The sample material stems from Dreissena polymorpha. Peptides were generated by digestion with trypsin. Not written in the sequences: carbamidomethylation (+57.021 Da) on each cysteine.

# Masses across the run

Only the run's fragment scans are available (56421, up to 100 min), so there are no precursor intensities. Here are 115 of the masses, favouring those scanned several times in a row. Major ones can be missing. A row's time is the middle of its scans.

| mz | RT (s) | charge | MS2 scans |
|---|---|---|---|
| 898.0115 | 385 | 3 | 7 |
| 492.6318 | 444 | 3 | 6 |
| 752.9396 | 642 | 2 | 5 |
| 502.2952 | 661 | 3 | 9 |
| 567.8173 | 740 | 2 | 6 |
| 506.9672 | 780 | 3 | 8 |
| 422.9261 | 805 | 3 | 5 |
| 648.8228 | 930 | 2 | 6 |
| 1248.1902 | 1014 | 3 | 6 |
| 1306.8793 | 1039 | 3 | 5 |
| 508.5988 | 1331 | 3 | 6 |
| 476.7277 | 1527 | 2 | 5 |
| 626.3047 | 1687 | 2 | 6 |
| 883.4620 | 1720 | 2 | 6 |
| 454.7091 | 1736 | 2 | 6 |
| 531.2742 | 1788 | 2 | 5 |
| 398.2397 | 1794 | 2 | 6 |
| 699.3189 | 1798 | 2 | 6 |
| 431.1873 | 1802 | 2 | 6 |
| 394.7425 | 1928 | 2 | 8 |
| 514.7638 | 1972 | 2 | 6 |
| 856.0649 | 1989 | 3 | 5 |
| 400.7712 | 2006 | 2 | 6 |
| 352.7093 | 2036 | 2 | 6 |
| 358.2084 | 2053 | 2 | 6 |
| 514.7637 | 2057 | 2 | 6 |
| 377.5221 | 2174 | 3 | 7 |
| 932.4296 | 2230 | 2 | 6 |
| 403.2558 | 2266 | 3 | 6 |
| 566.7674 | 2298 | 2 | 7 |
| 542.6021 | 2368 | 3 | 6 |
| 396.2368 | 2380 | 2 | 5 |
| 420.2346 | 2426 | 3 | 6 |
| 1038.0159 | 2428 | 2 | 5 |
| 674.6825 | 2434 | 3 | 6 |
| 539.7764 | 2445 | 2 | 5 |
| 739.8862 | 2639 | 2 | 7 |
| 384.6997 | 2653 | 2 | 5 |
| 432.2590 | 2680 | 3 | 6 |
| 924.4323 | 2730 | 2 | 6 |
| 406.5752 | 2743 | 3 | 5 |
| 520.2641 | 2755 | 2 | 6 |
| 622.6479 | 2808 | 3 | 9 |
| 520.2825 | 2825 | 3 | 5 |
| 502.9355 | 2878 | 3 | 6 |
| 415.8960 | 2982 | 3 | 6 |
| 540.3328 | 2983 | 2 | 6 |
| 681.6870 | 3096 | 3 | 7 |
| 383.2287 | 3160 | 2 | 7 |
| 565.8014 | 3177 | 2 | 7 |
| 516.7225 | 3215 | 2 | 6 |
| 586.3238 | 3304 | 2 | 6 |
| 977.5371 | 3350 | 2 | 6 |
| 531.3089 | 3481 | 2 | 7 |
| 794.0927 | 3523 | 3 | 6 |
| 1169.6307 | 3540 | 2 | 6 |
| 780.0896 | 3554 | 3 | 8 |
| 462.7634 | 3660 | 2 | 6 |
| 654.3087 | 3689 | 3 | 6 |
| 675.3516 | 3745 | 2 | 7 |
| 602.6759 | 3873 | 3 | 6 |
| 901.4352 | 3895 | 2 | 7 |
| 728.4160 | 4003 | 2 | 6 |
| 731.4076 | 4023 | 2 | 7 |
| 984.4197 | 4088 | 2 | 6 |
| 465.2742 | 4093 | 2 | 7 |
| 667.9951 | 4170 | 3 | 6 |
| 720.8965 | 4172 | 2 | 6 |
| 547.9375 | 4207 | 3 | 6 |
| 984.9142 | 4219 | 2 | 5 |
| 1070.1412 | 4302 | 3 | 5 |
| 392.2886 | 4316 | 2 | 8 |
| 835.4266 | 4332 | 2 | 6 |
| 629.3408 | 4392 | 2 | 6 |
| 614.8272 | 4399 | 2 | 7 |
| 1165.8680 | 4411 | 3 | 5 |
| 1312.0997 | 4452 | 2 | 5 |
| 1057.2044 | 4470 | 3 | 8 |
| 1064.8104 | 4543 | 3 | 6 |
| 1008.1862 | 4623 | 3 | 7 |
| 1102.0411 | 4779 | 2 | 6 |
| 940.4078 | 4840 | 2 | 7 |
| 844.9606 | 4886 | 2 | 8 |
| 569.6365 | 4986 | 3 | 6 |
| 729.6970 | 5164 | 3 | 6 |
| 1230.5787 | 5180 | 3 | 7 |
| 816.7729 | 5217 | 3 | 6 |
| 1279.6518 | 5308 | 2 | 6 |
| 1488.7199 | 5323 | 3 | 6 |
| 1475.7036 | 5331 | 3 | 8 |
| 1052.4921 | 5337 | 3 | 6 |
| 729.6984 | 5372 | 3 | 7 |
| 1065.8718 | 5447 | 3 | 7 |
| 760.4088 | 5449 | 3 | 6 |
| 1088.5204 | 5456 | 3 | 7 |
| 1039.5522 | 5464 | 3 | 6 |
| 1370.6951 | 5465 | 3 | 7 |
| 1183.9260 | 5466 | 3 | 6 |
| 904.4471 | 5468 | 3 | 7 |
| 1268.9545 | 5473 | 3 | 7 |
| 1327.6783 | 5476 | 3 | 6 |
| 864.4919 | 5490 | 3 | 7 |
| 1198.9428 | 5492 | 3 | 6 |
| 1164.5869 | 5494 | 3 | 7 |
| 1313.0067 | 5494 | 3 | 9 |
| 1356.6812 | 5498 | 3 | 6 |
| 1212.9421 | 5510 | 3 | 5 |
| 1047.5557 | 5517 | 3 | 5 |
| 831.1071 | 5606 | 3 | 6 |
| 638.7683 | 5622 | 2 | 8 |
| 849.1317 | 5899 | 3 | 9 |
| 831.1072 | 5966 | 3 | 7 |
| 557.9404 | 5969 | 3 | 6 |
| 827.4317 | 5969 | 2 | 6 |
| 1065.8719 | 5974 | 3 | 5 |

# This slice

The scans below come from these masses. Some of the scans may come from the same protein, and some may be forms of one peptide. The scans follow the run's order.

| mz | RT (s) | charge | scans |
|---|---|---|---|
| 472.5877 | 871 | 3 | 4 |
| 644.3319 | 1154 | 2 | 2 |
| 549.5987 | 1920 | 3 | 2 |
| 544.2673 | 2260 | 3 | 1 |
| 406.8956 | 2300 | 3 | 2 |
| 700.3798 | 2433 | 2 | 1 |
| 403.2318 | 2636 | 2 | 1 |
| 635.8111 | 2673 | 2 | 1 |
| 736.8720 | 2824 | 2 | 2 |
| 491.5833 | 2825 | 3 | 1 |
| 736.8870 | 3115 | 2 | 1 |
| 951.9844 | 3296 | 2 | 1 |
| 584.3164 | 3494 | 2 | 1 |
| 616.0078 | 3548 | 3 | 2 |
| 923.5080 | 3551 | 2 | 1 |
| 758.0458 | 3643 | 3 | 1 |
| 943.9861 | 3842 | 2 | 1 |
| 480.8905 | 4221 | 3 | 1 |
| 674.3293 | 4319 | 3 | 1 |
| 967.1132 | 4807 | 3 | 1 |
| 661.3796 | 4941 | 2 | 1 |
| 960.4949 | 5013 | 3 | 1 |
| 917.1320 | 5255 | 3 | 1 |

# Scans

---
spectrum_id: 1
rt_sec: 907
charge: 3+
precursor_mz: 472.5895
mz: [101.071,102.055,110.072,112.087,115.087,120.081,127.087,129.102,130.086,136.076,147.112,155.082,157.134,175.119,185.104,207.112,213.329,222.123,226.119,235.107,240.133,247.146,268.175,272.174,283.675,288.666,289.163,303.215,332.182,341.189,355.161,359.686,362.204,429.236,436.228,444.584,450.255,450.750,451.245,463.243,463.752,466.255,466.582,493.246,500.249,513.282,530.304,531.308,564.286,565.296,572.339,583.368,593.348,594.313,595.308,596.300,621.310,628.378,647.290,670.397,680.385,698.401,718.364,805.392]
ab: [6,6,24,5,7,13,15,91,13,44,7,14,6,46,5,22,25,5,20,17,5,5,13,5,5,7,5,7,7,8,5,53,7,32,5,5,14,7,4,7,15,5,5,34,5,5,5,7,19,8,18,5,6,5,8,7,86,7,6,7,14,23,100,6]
Peak identities: {"Q immonium": 101.071, "R-NH3 immonium": 112.087, "F immonium": 120.081, "internal PG-CO": 127.087, "internal PG": 155.082, "y1": 175.119, "internal PQ": 226.119, "b4-NH3++": 247.146, "b2-NH3": 268.175, "y2": 289.163, "b6-NH3++": 341.189, "y7++": 359.686, "y3": 436.228, "parent-H2O+++": 466.582, "y4": 493.246, "y5": 564.286, "b5-H2O": 593.348, "y6": 621.310, "a6": 670.397, "b6-H2O": 680.385, "b6": 698.401, "y7": 718.364, "y8": 805.392}
Match: KRPQTSPGAGFNR - high

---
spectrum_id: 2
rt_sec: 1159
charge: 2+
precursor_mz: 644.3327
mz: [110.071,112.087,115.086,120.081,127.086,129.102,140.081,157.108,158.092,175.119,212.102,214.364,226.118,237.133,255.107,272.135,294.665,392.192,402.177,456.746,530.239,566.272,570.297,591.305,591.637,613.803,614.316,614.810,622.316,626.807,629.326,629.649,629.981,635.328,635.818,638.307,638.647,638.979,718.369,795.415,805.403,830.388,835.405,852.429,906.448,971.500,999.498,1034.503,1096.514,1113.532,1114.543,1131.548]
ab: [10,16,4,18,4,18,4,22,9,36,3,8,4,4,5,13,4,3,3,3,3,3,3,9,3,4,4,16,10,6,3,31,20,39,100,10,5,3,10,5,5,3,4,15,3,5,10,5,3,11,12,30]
Compared with scan 1, the neutral mass is about 128.10 Da lighter. Shared peaks include that scan's y1, y7 and y8. Shifted by that mass: that scan's b6 to 570.297 (b5 here).
Peak identities: {"R-NH3 immonium": 112.087, "F immonium": 120.081, "y1-H2O": 157.108, "y1-NH3": 158.092, "y1": 175.119, "internal PQ": 226.118, "b2-NH3": 237.133, "y2-NH3": 272.135, "y11++": 566.272, "b5": 570.297, "parent-H2O++": 635.328, "parent-NH3++": 635.818, "y7": 718.369, "b8": 795.415, "y8": 805.403, "b9-NH3": 835.405, "b9": 852.429, "y9": 906.448, "a10": 971.500, "b10": 999.498, "y10": 1034.503, "b11-NH3": 1096.514, "b11": 1113.532, "y11-NH3": 1114.543, "y11": 1131.548}
Match: RPQTSPGAGFNR - high

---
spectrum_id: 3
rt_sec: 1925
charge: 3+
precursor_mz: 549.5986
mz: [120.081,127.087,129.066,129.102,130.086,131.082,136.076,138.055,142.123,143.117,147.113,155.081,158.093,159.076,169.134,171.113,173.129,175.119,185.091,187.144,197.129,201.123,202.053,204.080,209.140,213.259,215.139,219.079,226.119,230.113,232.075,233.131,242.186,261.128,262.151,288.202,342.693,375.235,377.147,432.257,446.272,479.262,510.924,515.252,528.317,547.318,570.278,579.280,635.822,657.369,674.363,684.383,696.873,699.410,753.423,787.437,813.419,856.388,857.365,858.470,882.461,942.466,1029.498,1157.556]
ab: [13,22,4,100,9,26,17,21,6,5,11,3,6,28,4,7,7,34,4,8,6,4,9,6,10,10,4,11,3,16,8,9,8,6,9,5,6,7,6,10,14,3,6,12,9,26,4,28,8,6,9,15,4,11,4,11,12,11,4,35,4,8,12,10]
Peak identities: {"a2": 131.082, "y1-NH3": 158.093, "b2": 159.076, "y1": 175.119, "b3": 230.113, "y2": 262.151, "y6++": 342.693, "y3": 375.235, "b4": 377.147, "y4": 446.272, "y9++": 515.252, "y5": 547.318, "y11-H2O++": 570.278, "y11++": 579.280, "y12++": 635.822, "y6": 684.383, "y7": 813.419, "y8": 942.466, "y9": 1029.498, "y11": 1157.556}
Match: SAAM[+15.9949]LGASEEHTALSR - high

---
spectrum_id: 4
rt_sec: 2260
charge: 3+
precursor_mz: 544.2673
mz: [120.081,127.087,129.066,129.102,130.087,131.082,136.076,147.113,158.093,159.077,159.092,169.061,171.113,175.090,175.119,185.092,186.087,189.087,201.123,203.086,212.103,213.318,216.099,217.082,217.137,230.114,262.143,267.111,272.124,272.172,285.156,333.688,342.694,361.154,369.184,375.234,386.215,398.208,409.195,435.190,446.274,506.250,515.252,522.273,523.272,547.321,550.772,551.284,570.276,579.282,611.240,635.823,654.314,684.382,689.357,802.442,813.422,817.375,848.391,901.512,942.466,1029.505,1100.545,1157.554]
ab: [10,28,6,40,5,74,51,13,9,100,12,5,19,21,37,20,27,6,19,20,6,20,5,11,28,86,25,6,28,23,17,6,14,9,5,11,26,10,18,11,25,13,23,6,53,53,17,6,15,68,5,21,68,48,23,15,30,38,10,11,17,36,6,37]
Relative to scan 3, the neutral mass is about 15.99 Da lighter. Recurring here: scan 3's y6++, y7, y8, y9, y9++, y11, y11++ and y12++. Shifted by that mass: scan 3's b4 to 361.154.
Peak identities: {"internal GA": 129.066, "a2": 131.082, "y1-NH3": 158.093, "b2": 159.077, "internal LG": 171.113, "internal AM-CO": 175.090, "y1": 175.119, "internal SE-CO": 189.087, "internal LS": 201.123, "internal AM": 203.086, "b3-H2O": 212.103, "internal GAS": 216.099, "internal SE": 217.082, "b3": 230.114, "internal EH": 267.111, "y6-H2O++": 333.688, "y6++": 342.694, "b4": 361.154, "y3": 375.234, "y7-H2O++": 398.208, "y4": 446.274, "y9-H2O++": 506.250, "y9++": 515.252, "y5": 547.321, "y10++": 550.772, "y11-H2O++": 570.276, "y11++": 579.282, "y12++": 635.823, "y6": 684.382, "y7": 813.422, "y8": 942.466, "y9": 1029.505, "y10": 1100.545, "y11": 1157.554}
Match: SAAMLGASEEHTALSR - high

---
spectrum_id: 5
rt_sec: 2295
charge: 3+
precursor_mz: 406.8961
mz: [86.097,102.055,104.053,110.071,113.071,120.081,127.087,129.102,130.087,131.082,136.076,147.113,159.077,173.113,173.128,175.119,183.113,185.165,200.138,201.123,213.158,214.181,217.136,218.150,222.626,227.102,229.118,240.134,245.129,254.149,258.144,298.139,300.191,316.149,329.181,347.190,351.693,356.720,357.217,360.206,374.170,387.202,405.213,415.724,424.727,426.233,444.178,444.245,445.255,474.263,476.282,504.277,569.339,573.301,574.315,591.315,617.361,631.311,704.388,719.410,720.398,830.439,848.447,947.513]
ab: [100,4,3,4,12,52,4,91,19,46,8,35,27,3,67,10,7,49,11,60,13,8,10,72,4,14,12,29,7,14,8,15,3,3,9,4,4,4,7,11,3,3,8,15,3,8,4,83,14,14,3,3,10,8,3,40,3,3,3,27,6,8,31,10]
Peak identities: {"L/I immonium": 86.097, "E immonium": 102.055, "F immonium": 120.081, "y1-H2O": 129.102, "y1-NH3": 130.087, "a2": 131.082, "y1": 147.113, "b2": 159.077, "internal LV-CO": 185.165, "y2-H2O": 200.138, "y2-NH3": 201.123, "internal LV": 213.158, "y2": 218.150, "y4++": 222.626, "internal PE": 227.102, "internal VE": 229.118, "internal EK-H2O": 240.134, "internal FP": 245.129, "b3-H2O": 254.149, "internal EK": 258.144, "internal PEA": 298.139, "internal SLV": 300.191, "y3-H2O": 329.181, "y3": 347.190, "y6-NH3++": 351.693, "y6++": 360.206, "internal FPE": 374.170, "internal EKF-H2O": 387.202, "internal EKF": 405.213, "y7-H2O++": 415.724, "y7++": 424.727, "y4-H2O": 426.233, "y4": 444.245, "y8++": 474.263, "internal VEKF": 504.277, "y5-H2O": 573.301, "y10++": 574.315, "y5": 591.315, "y6": 719.410, "y7-H2O": 830.439, "y7": 848.447, "y8": 947.513}
Match: ASLVEKFPEAK - high

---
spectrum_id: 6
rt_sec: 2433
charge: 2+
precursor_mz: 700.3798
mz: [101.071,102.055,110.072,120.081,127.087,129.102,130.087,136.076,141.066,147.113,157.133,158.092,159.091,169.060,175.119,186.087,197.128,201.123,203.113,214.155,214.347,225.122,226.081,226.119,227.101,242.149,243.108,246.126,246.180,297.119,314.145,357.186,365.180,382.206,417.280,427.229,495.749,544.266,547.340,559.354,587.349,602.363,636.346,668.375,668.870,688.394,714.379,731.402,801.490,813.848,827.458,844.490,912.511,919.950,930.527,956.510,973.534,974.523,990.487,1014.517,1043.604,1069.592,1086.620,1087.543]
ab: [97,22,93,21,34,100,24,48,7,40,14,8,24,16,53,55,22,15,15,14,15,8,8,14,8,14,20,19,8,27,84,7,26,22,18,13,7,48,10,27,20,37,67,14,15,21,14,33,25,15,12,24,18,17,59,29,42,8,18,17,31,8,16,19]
Peak identities: {"Q immonium": 101.071, "E immonium": 102.055, "y1-H2O": 129.102, "y1-NH3": 130.087, "y1": 147.113, "a2": 158.092, "b2-NH3": 169.060, "b2": 186.087, "y2": 246.180, "b3-NH3": 297.119, "b3": 314.145, "internal GQK[+43.0058]": 357.186, "y3": 417.280, "b4": 427.229, "y5": 602.363, "y6-NH3": 714.379, "y6": 731.402, "y7-NH3": 827.458, "y7": 844.490, "y8-NH3": 956.510, "y8": 973.534, "y9-NH3": 1069.592, "y9": 1086.620}
Match: ANQIEIEGQK[+43.0058]VK - fairly high

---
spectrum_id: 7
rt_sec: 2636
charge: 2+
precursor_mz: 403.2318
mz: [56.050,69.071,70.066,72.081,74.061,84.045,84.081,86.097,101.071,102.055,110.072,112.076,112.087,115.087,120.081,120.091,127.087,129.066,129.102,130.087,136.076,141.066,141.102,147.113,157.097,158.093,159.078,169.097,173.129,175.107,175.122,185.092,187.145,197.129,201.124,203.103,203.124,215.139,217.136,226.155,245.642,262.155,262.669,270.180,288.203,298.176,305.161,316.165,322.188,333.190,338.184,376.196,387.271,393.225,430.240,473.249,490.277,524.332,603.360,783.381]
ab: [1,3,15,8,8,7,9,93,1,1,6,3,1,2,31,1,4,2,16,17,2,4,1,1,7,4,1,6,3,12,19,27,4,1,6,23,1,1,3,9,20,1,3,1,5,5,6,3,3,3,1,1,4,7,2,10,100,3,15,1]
Peak identities: {"P immonium": 70.066, "a1": 74.061, "L/I immonium": 86.097, "R-NH3 immonium": 112.087, "F immonium": 120.081, "internal PA-CO": 141.102, "y1-NH3": 158.093, "internal PA": 169.097, "a2": 175.107, "b2-H2O": 185.092, "internal TI-CO": 187.145, "internal TI-H2O": 197.129, "b2": 203.103, "internal TI": 215.139, "y4++": 245.642, "b3-H2O": 298.176, "y2-NH3": 305.161, "internal PAF": 316.165, "y2": 322.188, "y3-NH3": 376.196, "y3": 393.225, "y4-NH3": 473.249, "y4": 490.277, "y5": 603.360}
Match: TTIPAFR - high

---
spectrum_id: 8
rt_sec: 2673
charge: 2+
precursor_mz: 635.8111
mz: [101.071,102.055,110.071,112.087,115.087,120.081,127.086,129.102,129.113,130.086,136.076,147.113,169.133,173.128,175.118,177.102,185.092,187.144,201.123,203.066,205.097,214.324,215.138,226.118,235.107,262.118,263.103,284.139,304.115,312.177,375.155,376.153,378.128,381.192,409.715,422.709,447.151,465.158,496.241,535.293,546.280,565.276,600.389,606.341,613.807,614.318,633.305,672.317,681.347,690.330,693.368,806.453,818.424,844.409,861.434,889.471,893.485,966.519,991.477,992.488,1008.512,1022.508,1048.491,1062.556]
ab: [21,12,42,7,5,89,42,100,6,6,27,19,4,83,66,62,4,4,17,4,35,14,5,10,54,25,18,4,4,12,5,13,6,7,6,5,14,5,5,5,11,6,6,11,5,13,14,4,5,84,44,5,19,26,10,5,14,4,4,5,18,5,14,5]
Peak identities: {"R-NH3 immonium": 112.087, "F immonium": 120.081, "y1-H2O": 129.102, "R immonium": 129.113, "y1-NH3": 130.086, "y1": 147.113, "a2": 235.107, "b2": 263.103, "b3": 378.128, "b4-H2O": 447.151, "b4": 465.158, "y9-NH3++": 496.241, "y4": 535.293, "y5": 606.341, "y6": 693.368, "y7": 806.453, "y8": 893.485, "y9-NH3": 991.477, "y9-NH3 isotope": 992.488, "y9": 1008.512}
Match: DFDSISATMRK - high

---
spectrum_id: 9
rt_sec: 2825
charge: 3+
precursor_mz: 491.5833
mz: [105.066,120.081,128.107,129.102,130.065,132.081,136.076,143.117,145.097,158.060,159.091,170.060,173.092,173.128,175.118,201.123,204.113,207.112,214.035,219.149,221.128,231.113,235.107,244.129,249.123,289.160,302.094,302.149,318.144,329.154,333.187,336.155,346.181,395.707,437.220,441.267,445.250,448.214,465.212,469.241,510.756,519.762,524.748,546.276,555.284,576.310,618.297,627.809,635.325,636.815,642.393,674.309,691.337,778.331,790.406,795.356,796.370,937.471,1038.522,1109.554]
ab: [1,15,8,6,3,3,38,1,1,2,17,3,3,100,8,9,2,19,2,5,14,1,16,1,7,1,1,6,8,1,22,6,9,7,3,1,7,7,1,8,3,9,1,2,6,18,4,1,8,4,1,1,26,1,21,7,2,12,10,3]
Peak identities: {"F immonium": 120.081, "Y immonium": 136.076, "internal AT-CO": 145.097, "internal AT": 173.092, "a2": 173.128, "y1": 175.118, "b2": 201.123, "internal YA-CO": 207.112, "internal TF-CO": 221.128, "internal TF-H2O": 231.113, "internal YA": 235.107, "internal DK": 244.129, "internal TF": 249.123, "internal YAT-H2O": 318.144, "y3": 333.187, "internal YAT": 336.155, "y7++": 395.707, "y4": 448.214, "y8++": 469.241, "y9-H2O++": 510.756, "y9++": 519.762, "y10-H2O++": 546.276, "y10++": 555.284, "y5": 576.310, "y11-H2O++": 627.809, "y11++": 636.815, "y6-NH3": 674.309, "y6": 691.337, "y7": 790.406, "y8": 937.471, "y9": 1038.522, "y10": 1109.554}
Match: SIYATFVDKDTGR - high

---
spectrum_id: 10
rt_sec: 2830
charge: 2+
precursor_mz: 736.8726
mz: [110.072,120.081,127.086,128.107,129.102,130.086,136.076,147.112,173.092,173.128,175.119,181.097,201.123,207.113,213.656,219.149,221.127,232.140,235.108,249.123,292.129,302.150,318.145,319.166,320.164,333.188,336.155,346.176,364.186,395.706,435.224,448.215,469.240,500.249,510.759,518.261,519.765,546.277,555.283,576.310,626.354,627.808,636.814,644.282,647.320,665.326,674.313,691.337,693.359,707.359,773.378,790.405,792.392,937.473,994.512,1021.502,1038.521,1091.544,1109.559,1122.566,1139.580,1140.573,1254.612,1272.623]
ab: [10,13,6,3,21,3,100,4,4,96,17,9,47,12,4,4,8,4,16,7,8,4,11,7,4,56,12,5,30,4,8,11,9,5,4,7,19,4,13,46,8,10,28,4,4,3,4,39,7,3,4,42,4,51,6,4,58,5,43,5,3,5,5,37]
The same neutral mass as scan 9, at another charge and at about the same time. The peaks in common include scan 9's y7++, y8, y8++, y9, y9++, y10, y10++ and y11++.
Peak identities: {"F immonium": 120.081, "Y immonium": 136.076, "internal AT": 173.092, "a2": 173.128, "y1": 175.119, "b2": 201.123, "internal YA-CO": 207.113, "internal TF-CO": 221.127, "y2": 232.140, "internal YA": 235.108, "internal TF": 249.123, "internal YAT-H2O": 318.145, "y3": 333.188, "internal YAT": 336.155, "y6++": 346.176, "b3": 364.186, "y7++": 395.706, "b4": 435.224, "y4": 448.215, "y8++": 469.240, "y9-H2O++": 510.759, "b5-H2O": 518.261, "y9++": 519.765, "y10-H2O++": 546.277, "y10++": 555.283, "y5": 576.310, "y11-H2O++": 627.808, "y11++": 636.814, "b6-H2O": 665.326, "y6-NH3": 674.313, "y6": 691.337, "y12++": 693.359, "y7-NH3": 773.378, "y7": 790.405, "y8": 937.473, "y9-NH3": 1021.502, "y9": 1038.521, "y10-H2O": 1091.544, "y10": 1109.559, "y11-H2O": 1254.612, "y11": 1272.623}
Match: SIYATFVDKDTGR - high

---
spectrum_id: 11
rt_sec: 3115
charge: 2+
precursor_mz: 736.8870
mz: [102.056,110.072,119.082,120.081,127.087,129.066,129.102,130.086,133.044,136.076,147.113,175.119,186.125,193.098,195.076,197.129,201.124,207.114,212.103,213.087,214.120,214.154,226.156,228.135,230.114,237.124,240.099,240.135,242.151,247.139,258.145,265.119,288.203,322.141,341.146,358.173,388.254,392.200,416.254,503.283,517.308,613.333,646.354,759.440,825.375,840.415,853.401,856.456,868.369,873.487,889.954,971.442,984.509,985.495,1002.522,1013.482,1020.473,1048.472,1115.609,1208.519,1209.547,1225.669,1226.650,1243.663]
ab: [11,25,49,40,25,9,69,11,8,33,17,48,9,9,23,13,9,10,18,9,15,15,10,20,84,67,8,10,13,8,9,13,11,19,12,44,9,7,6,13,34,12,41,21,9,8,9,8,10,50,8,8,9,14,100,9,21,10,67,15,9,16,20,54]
Peak identities: {"E immonium": 102.056, "y1": 175.119, "b2-H2O": 212.103, "b2-NH3": 213.087, "internal QI-CO": 214.154, "internal NL": 228.135, "b2": 230.114, "internal QI": 242.151, "y2": 288.203, "b3-NH3": 341.146, "b3": 358.173, "y4": 517.308, "y10-H2O++": 613.333, "y5": 646.354, "y6": 759.440, "y7-NH3": 856.456, "y7": 873.487, "y8-H2O": 984.509, "y8-NH3": 985.495, "y8": 1002.522, "y9": 1115.609, "y10-H2O": 1225.669, "y10-NH3": 1226.650, "y10": 1243.663}
Match: TQQIENLETQLR - high

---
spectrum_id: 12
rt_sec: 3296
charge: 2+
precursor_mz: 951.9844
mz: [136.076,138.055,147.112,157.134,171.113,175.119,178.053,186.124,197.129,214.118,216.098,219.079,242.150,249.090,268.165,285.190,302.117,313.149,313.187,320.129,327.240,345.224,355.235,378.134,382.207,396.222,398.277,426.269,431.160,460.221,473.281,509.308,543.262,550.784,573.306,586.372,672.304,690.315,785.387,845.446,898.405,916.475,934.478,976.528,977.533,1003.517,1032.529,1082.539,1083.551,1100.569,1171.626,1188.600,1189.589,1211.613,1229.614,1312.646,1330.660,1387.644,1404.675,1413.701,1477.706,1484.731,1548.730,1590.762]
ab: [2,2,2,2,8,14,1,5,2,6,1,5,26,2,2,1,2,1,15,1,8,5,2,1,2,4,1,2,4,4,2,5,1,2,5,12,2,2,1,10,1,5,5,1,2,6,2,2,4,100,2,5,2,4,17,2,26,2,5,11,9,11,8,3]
Peak identities: {"b2": 171.113, "y1": 175.119, "internal SAG": 216.098, "internal AM[+15.9949]": 219.079, "b3": 242.150, "internal M[+15.9949]T": 249.090, "internal AM[+15.9949]T-H2O": 302.117, "internal PSAG": 313.149, "internal GAIA": 313.187, "internal AM[+15.9949]T": 320.129, "a4": 327.240, "y3": 345.224, "b4": 355.235, "internal M[+15.9949]TE": 378.134, "a5": 398.277, "b5": 426.269, "y4": 473.281, "b6-CH4SO": 509.308, "y11++": 550.784, "b6": 573.306, "y5": 586.372, "b8-H2O": 785.387, "y8": 845.446, "y9": 916.475, "y10": 1003.517, "y11-NH3": 1083.551, "y11": 1100.569, "y12-H2O": 1211.613, "y12": 1229.614, "y13-H2O": 1312.646, "y13": 1330.660, "y14-CH4SO": 1413.701, "y14": 1477.706, "y15-CH4SO": 1484.731, "y15": 1548.730}
Match: IGAIAM[+15.9949]TEPSAGSDLQGIR - high

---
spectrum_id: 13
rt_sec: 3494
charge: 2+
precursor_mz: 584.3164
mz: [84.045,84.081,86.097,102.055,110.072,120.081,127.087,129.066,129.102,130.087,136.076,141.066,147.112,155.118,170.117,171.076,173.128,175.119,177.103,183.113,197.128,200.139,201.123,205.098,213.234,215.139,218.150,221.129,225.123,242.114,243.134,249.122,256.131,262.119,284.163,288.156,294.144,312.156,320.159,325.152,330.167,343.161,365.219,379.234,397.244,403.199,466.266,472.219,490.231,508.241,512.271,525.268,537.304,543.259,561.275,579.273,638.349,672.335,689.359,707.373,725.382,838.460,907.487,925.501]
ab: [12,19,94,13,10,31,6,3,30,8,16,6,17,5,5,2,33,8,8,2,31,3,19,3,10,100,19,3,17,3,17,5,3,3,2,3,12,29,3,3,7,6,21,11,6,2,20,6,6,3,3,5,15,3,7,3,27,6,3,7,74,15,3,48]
Peak identities: {"E-H2O immonium": 84.045, "K-NH3 immonium": 84.081, "L/I immonium": 86.097, "a1": 102.055, "F immonium": 120.081, "y1-H2O": 129.102, "y1-NH3": 130.087, "y1": 147.112, "y2-H2O": 200.139, "y2-NH3": 201.123, "a2": 215.139, "y2": 218.150, "internal TF-CO": 221.129, "b2-H2O": 225.123, "b2": 243.134, "internal TF": 249.122, "internal SLS": 288.156, "b3-H2O": 312.156, "internal ATF": 320.159, "b3": 330.167, "y3": 365.219, "y4": 466.266, "b5-H2O": 512.271, "y5": 537.304, "y6": 638.349, "y7-H2O": 707.373, "y7": 725.382, "y8": 838.460, "y9-H2O": 907.487, "y9": 925.501}
Match: ELSLSTATFAK - high

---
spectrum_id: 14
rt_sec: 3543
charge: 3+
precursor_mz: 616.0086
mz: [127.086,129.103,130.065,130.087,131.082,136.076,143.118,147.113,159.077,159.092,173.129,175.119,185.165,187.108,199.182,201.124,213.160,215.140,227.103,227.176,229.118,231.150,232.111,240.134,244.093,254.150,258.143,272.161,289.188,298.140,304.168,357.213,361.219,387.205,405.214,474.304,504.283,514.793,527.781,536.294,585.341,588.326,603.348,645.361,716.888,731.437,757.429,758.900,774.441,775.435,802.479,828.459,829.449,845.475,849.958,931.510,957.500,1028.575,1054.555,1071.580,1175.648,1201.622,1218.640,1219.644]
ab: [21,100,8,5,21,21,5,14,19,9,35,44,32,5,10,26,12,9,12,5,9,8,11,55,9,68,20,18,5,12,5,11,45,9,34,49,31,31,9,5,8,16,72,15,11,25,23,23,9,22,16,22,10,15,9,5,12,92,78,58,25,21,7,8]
Peak identities: none
Match: no confident match

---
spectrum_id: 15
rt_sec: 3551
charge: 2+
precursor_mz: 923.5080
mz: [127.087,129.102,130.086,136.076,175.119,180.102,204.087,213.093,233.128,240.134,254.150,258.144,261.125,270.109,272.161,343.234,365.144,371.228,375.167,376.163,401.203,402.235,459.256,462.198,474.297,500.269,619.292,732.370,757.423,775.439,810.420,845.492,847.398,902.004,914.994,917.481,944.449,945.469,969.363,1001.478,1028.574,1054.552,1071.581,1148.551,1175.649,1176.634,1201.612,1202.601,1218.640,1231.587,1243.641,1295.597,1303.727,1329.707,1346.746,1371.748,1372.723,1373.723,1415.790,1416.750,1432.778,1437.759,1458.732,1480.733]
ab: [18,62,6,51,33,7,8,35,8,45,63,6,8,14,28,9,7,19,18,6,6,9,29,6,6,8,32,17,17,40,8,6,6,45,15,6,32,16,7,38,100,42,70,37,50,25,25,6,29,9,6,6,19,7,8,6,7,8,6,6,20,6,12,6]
Against scan 5, the neutral mass is about 627.33 Da heavier. Shifted by that mass: that scan's y2 to 845.492 (y7 here), y4 to 1071.581 (y9 here), y5 to 1218.640 (y10 here), y6 to 1346.746 (y11 here).
Peak identities: {"y1": 175.119, "b3-H2O": 254.150, "b3": 272.161, "a4": 343.234, "b4": 371.228, "y4": 474.297, "b5": 500.269, "b7-H2O": 757.423, "b7": 775.439, "y7": 845.492, "parent-NH3++": 914.994, "b10-H2O": 1054.552, "y9": 1071.581, "y10-NH3": 1201.612, "y10": 1218.640, "y11-NH3": 1329.707, "y11": 1346.746, "b12": 1372.723, "b12 isotope": 1373.723, "y12-NH3": 1458.732}
Match: ASLVEKFPEAK[+43.0058]EISVR - medium

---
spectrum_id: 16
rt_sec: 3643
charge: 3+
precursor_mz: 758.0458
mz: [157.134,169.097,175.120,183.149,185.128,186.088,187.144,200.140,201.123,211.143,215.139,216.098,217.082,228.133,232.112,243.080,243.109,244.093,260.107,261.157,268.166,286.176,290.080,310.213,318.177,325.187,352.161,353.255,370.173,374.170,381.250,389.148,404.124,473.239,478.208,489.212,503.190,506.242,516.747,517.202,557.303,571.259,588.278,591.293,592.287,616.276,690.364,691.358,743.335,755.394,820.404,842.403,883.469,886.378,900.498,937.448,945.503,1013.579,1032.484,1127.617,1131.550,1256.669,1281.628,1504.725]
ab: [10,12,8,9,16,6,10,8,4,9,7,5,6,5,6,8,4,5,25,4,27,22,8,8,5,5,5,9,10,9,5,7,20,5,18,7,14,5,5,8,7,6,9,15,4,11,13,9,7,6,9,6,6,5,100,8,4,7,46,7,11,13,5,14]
Peak identities: {"a2": 157.134, "b2": 185.128, "b3-H2O": 268.166, "b3": 286.176, "internal PASN": 370.173, "internal PFE": 374.170, "b4-H2O": 381.250, "internal PFEV": 473.239, "y4-NH3": 489.212, "y4": 506.242, "y9++": 516.747, "y6": 691.358, "y7": 820.404, "y17++": 937.448, "y9": 1032.484, "y10": 1131.550, "y13": 1504.725}
Match: LATLPASNPFEVPDEGKTEEK - fairly high

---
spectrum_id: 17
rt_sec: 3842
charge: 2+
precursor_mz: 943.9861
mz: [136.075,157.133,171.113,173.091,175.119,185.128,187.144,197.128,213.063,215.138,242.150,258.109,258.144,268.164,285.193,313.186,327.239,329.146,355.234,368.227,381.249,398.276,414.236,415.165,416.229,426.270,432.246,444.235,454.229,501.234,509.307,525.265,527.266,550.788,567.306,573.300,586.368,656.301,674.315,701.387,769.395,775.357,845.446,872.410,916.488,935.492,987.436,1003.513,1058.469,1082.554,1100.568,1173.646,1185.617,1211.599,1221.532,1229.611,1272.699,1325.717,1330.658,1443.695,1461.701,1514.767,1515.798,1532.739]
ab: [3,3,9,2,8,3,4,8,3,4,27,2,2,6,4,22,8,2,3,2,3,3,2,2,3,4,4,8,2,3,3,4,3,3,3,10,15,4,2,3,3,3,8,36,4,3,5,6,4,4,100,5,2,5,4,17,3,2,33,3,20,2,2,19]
Compared with scan 12, the neutral mass is about 16.00 Da lighter. Recurring here: that scan's y5, y8, y9, y10, y11, y11++, y12 and y13. Moved by the same mass: that scan's y14 to 1461.701, y15 to 1532.739.
Peak identities: {"internal AI-CO": 157.133, "b2": 171.113, "y1": 175.119, "internal AI": 185.128, "b3": 242.150, "internal GAIA": 313.186, "a4": 327.239, "b4": 355.234, "a5": 398.276, "b5": 426.270, "y11++": 550.788, "y5": 586.368, "y6": 701.387, "b8-H2O": 769.395, "y8": 845.446, "y9": 916.488, "y10": 1003.513, "y11-H2O": 1082.554, "y11": 1100.568, "y12-H2O": 1211.599, "y12": 1229.611, "y13": 1330.658, "y14-H2O": 1443.695, "y14": 1461.701, "y15": 1532.739}
Match: IGAIAMTEPSAGSDLQGIR - high

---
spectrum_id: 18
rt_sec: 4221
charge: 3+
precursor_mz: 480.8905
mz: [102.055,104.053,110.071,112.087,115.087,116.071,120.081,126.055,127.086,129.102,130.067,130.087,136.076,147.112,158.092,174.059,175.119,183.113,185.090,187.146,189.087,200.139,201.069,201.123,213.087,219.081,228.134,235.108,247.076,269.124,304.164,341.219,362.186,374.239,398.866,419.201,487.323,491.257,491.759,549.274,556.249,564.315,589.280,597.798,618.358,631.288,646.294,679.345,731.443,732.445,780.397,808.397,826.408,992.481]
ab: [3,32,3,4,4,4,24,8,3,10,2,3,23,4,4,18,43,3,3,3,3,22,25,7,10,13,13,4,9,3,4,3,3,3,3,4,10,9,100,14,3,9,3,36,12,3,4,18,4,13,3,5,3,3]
Peak identities: {"E immonium": 102.055, "M immonium": 104.053, "R-NH3 immonium": 112.087, "F immonium": 120.081, "y1-NH3": 158.092, "y1": 175.119, "internal DP-CO": 185.090, "internal DP": 213.087, "a2": 219.081, "b2": 247.076, "y2": 304.164, "y9+++": 398.866, "y7++": 491.759, "y8++": 549.274, "y4": 564.315, "y9-NH3++": 589.280, "y9++": 597.798, "internal PDFRD": 631.288, "y5": 679.345}
Match: MDPDFRDFLER - high

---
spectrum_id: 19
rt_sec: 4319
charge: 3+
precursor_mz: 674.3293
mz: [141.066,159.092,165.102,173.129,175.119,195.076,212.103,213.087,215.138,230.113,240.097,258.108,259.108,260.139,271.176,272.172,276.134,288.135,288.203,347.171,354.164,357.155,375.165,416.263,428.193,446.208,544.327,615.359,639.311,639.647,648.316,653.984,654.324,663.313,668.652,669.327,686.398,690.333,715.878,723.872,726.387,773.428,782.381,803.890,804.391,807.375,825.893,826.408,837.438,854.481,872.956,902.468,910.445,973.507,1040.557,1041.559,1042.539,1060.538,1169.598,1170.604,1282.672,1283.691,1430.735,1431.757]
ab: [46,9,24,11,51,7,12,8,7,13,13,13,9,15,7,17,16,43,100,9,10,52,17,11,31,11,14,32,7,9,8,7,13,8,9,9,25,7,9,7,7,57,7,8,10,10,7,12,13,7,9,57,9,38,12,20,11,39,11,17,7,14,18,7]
Peak identities: none
Match: not identified

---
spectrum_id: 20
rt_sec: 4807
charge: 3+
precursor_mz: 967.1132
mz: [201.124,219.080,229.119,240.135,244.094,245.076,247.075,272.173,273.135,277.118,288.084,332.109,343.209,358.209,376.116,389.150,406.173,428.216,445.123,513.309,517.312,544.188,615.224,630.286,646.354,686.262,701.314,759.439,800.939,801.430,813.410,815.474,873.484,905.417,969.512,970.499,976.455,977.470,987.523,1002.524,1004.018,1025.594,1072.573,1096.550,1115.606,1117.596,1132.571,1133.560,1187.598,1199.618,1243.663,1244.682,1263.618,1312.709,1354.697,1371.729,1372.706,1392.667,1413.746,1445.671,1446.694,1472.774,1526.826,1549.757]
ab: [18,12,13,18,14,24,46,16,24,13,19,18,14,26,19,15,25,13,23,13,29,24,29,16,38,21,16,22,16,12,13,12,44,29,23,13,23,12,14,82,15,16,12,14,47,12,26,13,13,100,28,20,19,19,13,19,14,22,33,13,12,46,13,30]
Peak identities: {"a2": 219.080, "b2": 247.075, "internal DES": 332.109, "internal KTQ": 358.209, "b3": 376.116, "y4": 517.312, "y5": 646.354, "y6": 759.439, "y13++": 800.939, "y7": 873.484, "y8": 1002.524, "y17++": 1096.550, "y9": 1115.606, "y10": 1243.663, "y11-NH3": 1354.697, "y11": 1371.729, "y12": 1472.774}
Match: MDESDEWFEEKTQQIENLETQLR at M+1 - high

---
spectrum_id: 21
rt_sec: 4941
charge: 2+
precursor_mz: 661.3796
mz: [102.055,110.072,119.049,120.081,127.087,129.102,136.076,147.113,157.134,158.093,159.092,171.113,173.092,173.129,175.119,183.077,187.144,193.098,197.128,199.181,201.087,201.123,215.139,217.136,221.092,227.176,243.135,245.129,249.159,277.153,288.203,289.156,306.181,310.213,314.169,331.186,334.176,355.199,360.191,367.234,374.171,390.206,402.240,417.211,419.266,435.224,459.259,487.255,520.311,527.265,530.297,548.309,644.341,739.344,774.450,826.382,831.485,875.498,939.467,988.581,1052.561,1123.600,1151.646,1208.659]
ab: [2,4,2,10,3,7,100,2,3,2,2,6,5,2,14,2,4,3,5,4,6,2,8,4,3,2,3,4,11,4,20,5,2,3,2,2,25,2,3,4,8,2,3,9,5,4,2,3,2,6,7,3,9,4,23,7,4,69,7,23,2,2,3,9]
Peak identities: {"E immonium": 102.055, "F immonium": 120.081, "Y immonium": 136.076, "y1-NH3": 158.093, "b2": 171.113, "y1": 175.119, "internal IT-CO": 187.144, "internal GY-CO": 193.098, "internal IT-H2O": 197.128, "internal IT": 215.139, "internal GY": 221.092, "internal EI": 243.135, "internal PF": 245.129, "internal YI-CO": 249.159, "internal YI": 277.153, "y2": 288.203, "a3": 306.181, "y5++": 331.186, "b3": 334.176, "internal PFE": 374.171, "internal GYIT": 435.224, "internal TLPF": 459.259, "internal LPFE": 487.255, "a5": 520.311, "b5-H2O": 530.297, "b5": 548.309, "y5-NH3": 644.341, "y6": 774.450, "y7": 875.498, "y8": 988.581, "y9": 1151.646, "y10": 1208.659}
Match: LGYITLPFEIR - high

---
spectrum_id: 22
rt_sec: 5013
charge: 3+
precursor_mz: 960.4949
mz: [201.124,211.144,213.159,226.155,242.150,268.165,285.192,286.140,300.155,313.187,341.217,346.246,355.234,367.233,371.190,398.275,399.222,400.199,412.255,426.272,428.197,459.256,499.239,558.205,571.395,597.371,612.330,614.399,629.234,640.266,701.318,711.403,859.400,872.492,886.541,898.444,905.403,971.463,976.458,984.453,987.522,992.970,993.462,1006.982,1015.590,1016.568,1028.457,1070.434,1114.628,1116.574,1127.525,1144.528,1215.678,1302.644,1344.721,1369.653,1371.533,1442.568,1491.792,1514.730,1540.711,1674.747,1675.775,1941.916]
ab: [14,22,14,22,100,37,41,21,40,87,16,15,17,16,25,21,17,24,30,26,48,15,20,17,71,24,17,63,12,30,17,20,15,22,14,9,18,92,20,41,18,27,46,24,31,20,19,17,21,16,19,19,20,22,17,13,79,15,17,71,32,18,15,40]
Peak identities: {"y8": 886.541, "y9": 1015.590, "b8-NH3": 1028.457, "y10": 1114.628, "b9-NH3": 1127.525, "b9": 1144.528, "y11": 1215.678, "y12": 1344.721, "b11-NH3": 1369.653, "y13": 1491.792}
Match: QHNFQWFGVLEFETVEEAQAVLKK at M+2 - medium

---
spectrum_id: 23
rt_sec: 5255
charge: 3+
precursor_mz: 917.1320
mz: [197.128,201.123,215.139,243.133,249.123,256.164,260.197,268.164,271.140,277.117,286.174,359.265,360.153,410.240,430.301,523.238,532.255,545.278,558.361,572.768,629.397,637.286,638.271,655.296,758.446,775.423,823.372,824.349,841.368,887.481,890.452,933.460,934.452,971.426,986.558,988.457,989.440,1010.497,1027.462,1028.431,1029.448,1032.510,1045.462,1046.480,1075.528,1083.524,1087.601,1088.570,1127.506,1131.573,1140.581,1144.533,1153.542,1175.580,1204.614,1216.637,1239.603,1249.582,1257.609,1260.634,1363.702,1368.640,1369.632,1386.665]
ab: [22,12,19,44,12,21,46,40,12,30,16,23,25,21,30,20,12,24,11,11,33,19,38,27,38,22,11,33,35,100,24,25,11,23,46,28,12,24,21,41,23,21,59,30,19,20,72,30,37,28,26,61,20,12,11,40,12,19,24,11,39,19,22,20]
Peak identities: {"internal TV": 201.123, "internal LE-CO": 215.139, "internal LE": 243.133, "internal EF-CO": 249.123, "y2": 260.197, "internal AQA": 271.140, "internal EF": 277.117, "y3": 359.265, "y4": 430.301, "b8++": 523.238, "y5": 558.361, "b9++": 572.768, "y6": 629.397, "b5-H2O": 637.286, "b5-NH3": 638.271, "b5": 655.296, "y7": 758.446, "b6-H2O": 823.372, "b6-NH3": 824.349, "b6": 841.368, "y8": 887.481, "b7-NH3": 971.426, "y9": 986.558, "b7": 988.457, "b8-H2O": 1027.462, "b8-NH3": 1028.431, "b8": 1045.462, "y10": 1087.601, "b9-NH3": 1127.506, "b9": 1144.533, "y11": 1216.637, "b10-H2O": 1239.603, "b10": 1257.609, "y12": 1363.702, "b11-H2O": 1368.640, "b11-NH3": 1369.632, "b11": 1386.665}
Match: QHNFQWFGVLEFETVEEAQAVLK - fairly high

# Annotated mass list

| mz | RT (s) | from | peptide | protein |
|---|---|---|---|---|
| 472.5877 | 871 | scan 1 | KRPQTSPGAGFNR | Uncharacterized protein (A0A9D4M8K8) |
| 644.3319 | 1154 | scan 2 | RPQTSPGAGFNR | Uncharacterized protein (A0A9D4M8K8) |
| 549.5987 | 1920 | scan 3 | SAAM[+15.9949]LGASEEHTALSR | Sorting nexin-2 (A0A9D4LGF3) |
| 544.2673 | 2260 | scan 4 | SAAMLGASEEHTALSR | Sorting nexin-2 (A0A9D4LGF3) |
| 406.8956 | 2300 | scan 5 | ASLVEKFPEAK | Uncharacterized protein (A0A9D4M8K8) |
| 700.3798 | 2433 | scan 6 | ANQIEIEGQK[+43.0058]VK | Uncharacterized protein (A0A9D4M8K8) |
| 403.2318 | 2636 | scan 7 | TTIPAFR | Sorting nexin-2 (A0A9D4LGF3) |
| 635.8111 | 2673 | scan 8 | DFDSISATMRK | Sorting nexin-2 (A0A9D4LGF3) |
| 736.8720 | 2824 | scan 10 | SIYATFVDKDTGR | Uncharacterized protein (A0A9D4M8K8) |
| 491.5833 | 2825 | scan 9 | SIYATFVDKDTGR | Uncharacterized protein (A0A9D4M8K8) |
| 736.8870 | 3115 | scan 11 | TQQIENLETQLR | Sorting nexin-2 (A0A9D4LGF3) |
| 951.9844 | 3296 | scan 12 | IGAIAM[+15.9949]TEPSAGSDLQGIR | Long-chain specific acyl-CoA dehydrogenase, mitochondrial (A0A9D3YPJ5) |
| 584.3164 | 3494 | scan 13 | ELSLSTATFAK | Sorting nexin-2 (A0A9D4LGF3) |
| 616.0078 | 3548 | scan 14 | unknown | - |
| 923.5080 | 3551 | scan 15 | ASLVEKFPEAK[+43.0058]EISVR (uncertain) | Uncharacterized protein (A0A9D4M8K8), if the peptide is right |
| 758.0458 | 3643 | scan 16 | LATLPASNPFEVPDEGKTEEK | Sorting nexin-2 (A0A9D4LGF3) |
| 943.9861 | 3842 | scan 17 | IGAIAMTEPSAGSDLQGIR | Long-chain specific acyl-CoA dehydrogenase, mitochondrial (A0A9D3YPJ5) |
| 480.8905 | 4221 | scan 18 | MDPDFRDFLER | Sorting nexin-2 (A0A9D4LGF3) |
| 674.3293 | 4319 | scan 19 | unknown | - |
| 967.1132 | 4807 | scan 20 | MDESDEWFEEKTQQIENLETQLR at M+1 | Sorting nexin-2 (A0A9D4LGF3) |
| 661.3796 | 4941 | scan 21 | LGYITLPFEIR | Uncharacterized protein (A0A9D4M8K8) |
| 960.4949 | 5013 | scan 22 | QHNFQWFGVLEFETVEEAQAVLKK at M+2 (uncertain) | Uncharacterized protein (A0A9D4M8K8), if the peptide is right |
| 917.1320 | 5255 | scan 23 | QHNFQWFGVLEFETVEEAQAVLK | Uncharacterized protein (A0A9D4M8K8) |

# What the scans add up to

- Scans 1, 2, 5, 6, 9, 10, 21 and 23: 7 peptides of Uncharacterized protein (DPMN_034226, A0A9D4M8K8). These scans cover residues 51-61, 124-147, 153-175, 177-188 and 213-225 of its 341 residues. Scans 15 and 22 may belong here too.
- Scans 3, 4, 7, 8, 11, 13, 16, 18 and 20: 8 peptides of Sorting nexin-2 (DPMN_100729, A0A9D4LGF3). These scans cover residues 2-22, 167-173, 253-263, 299-321, 336-362 and 463-473 of its 519 residues.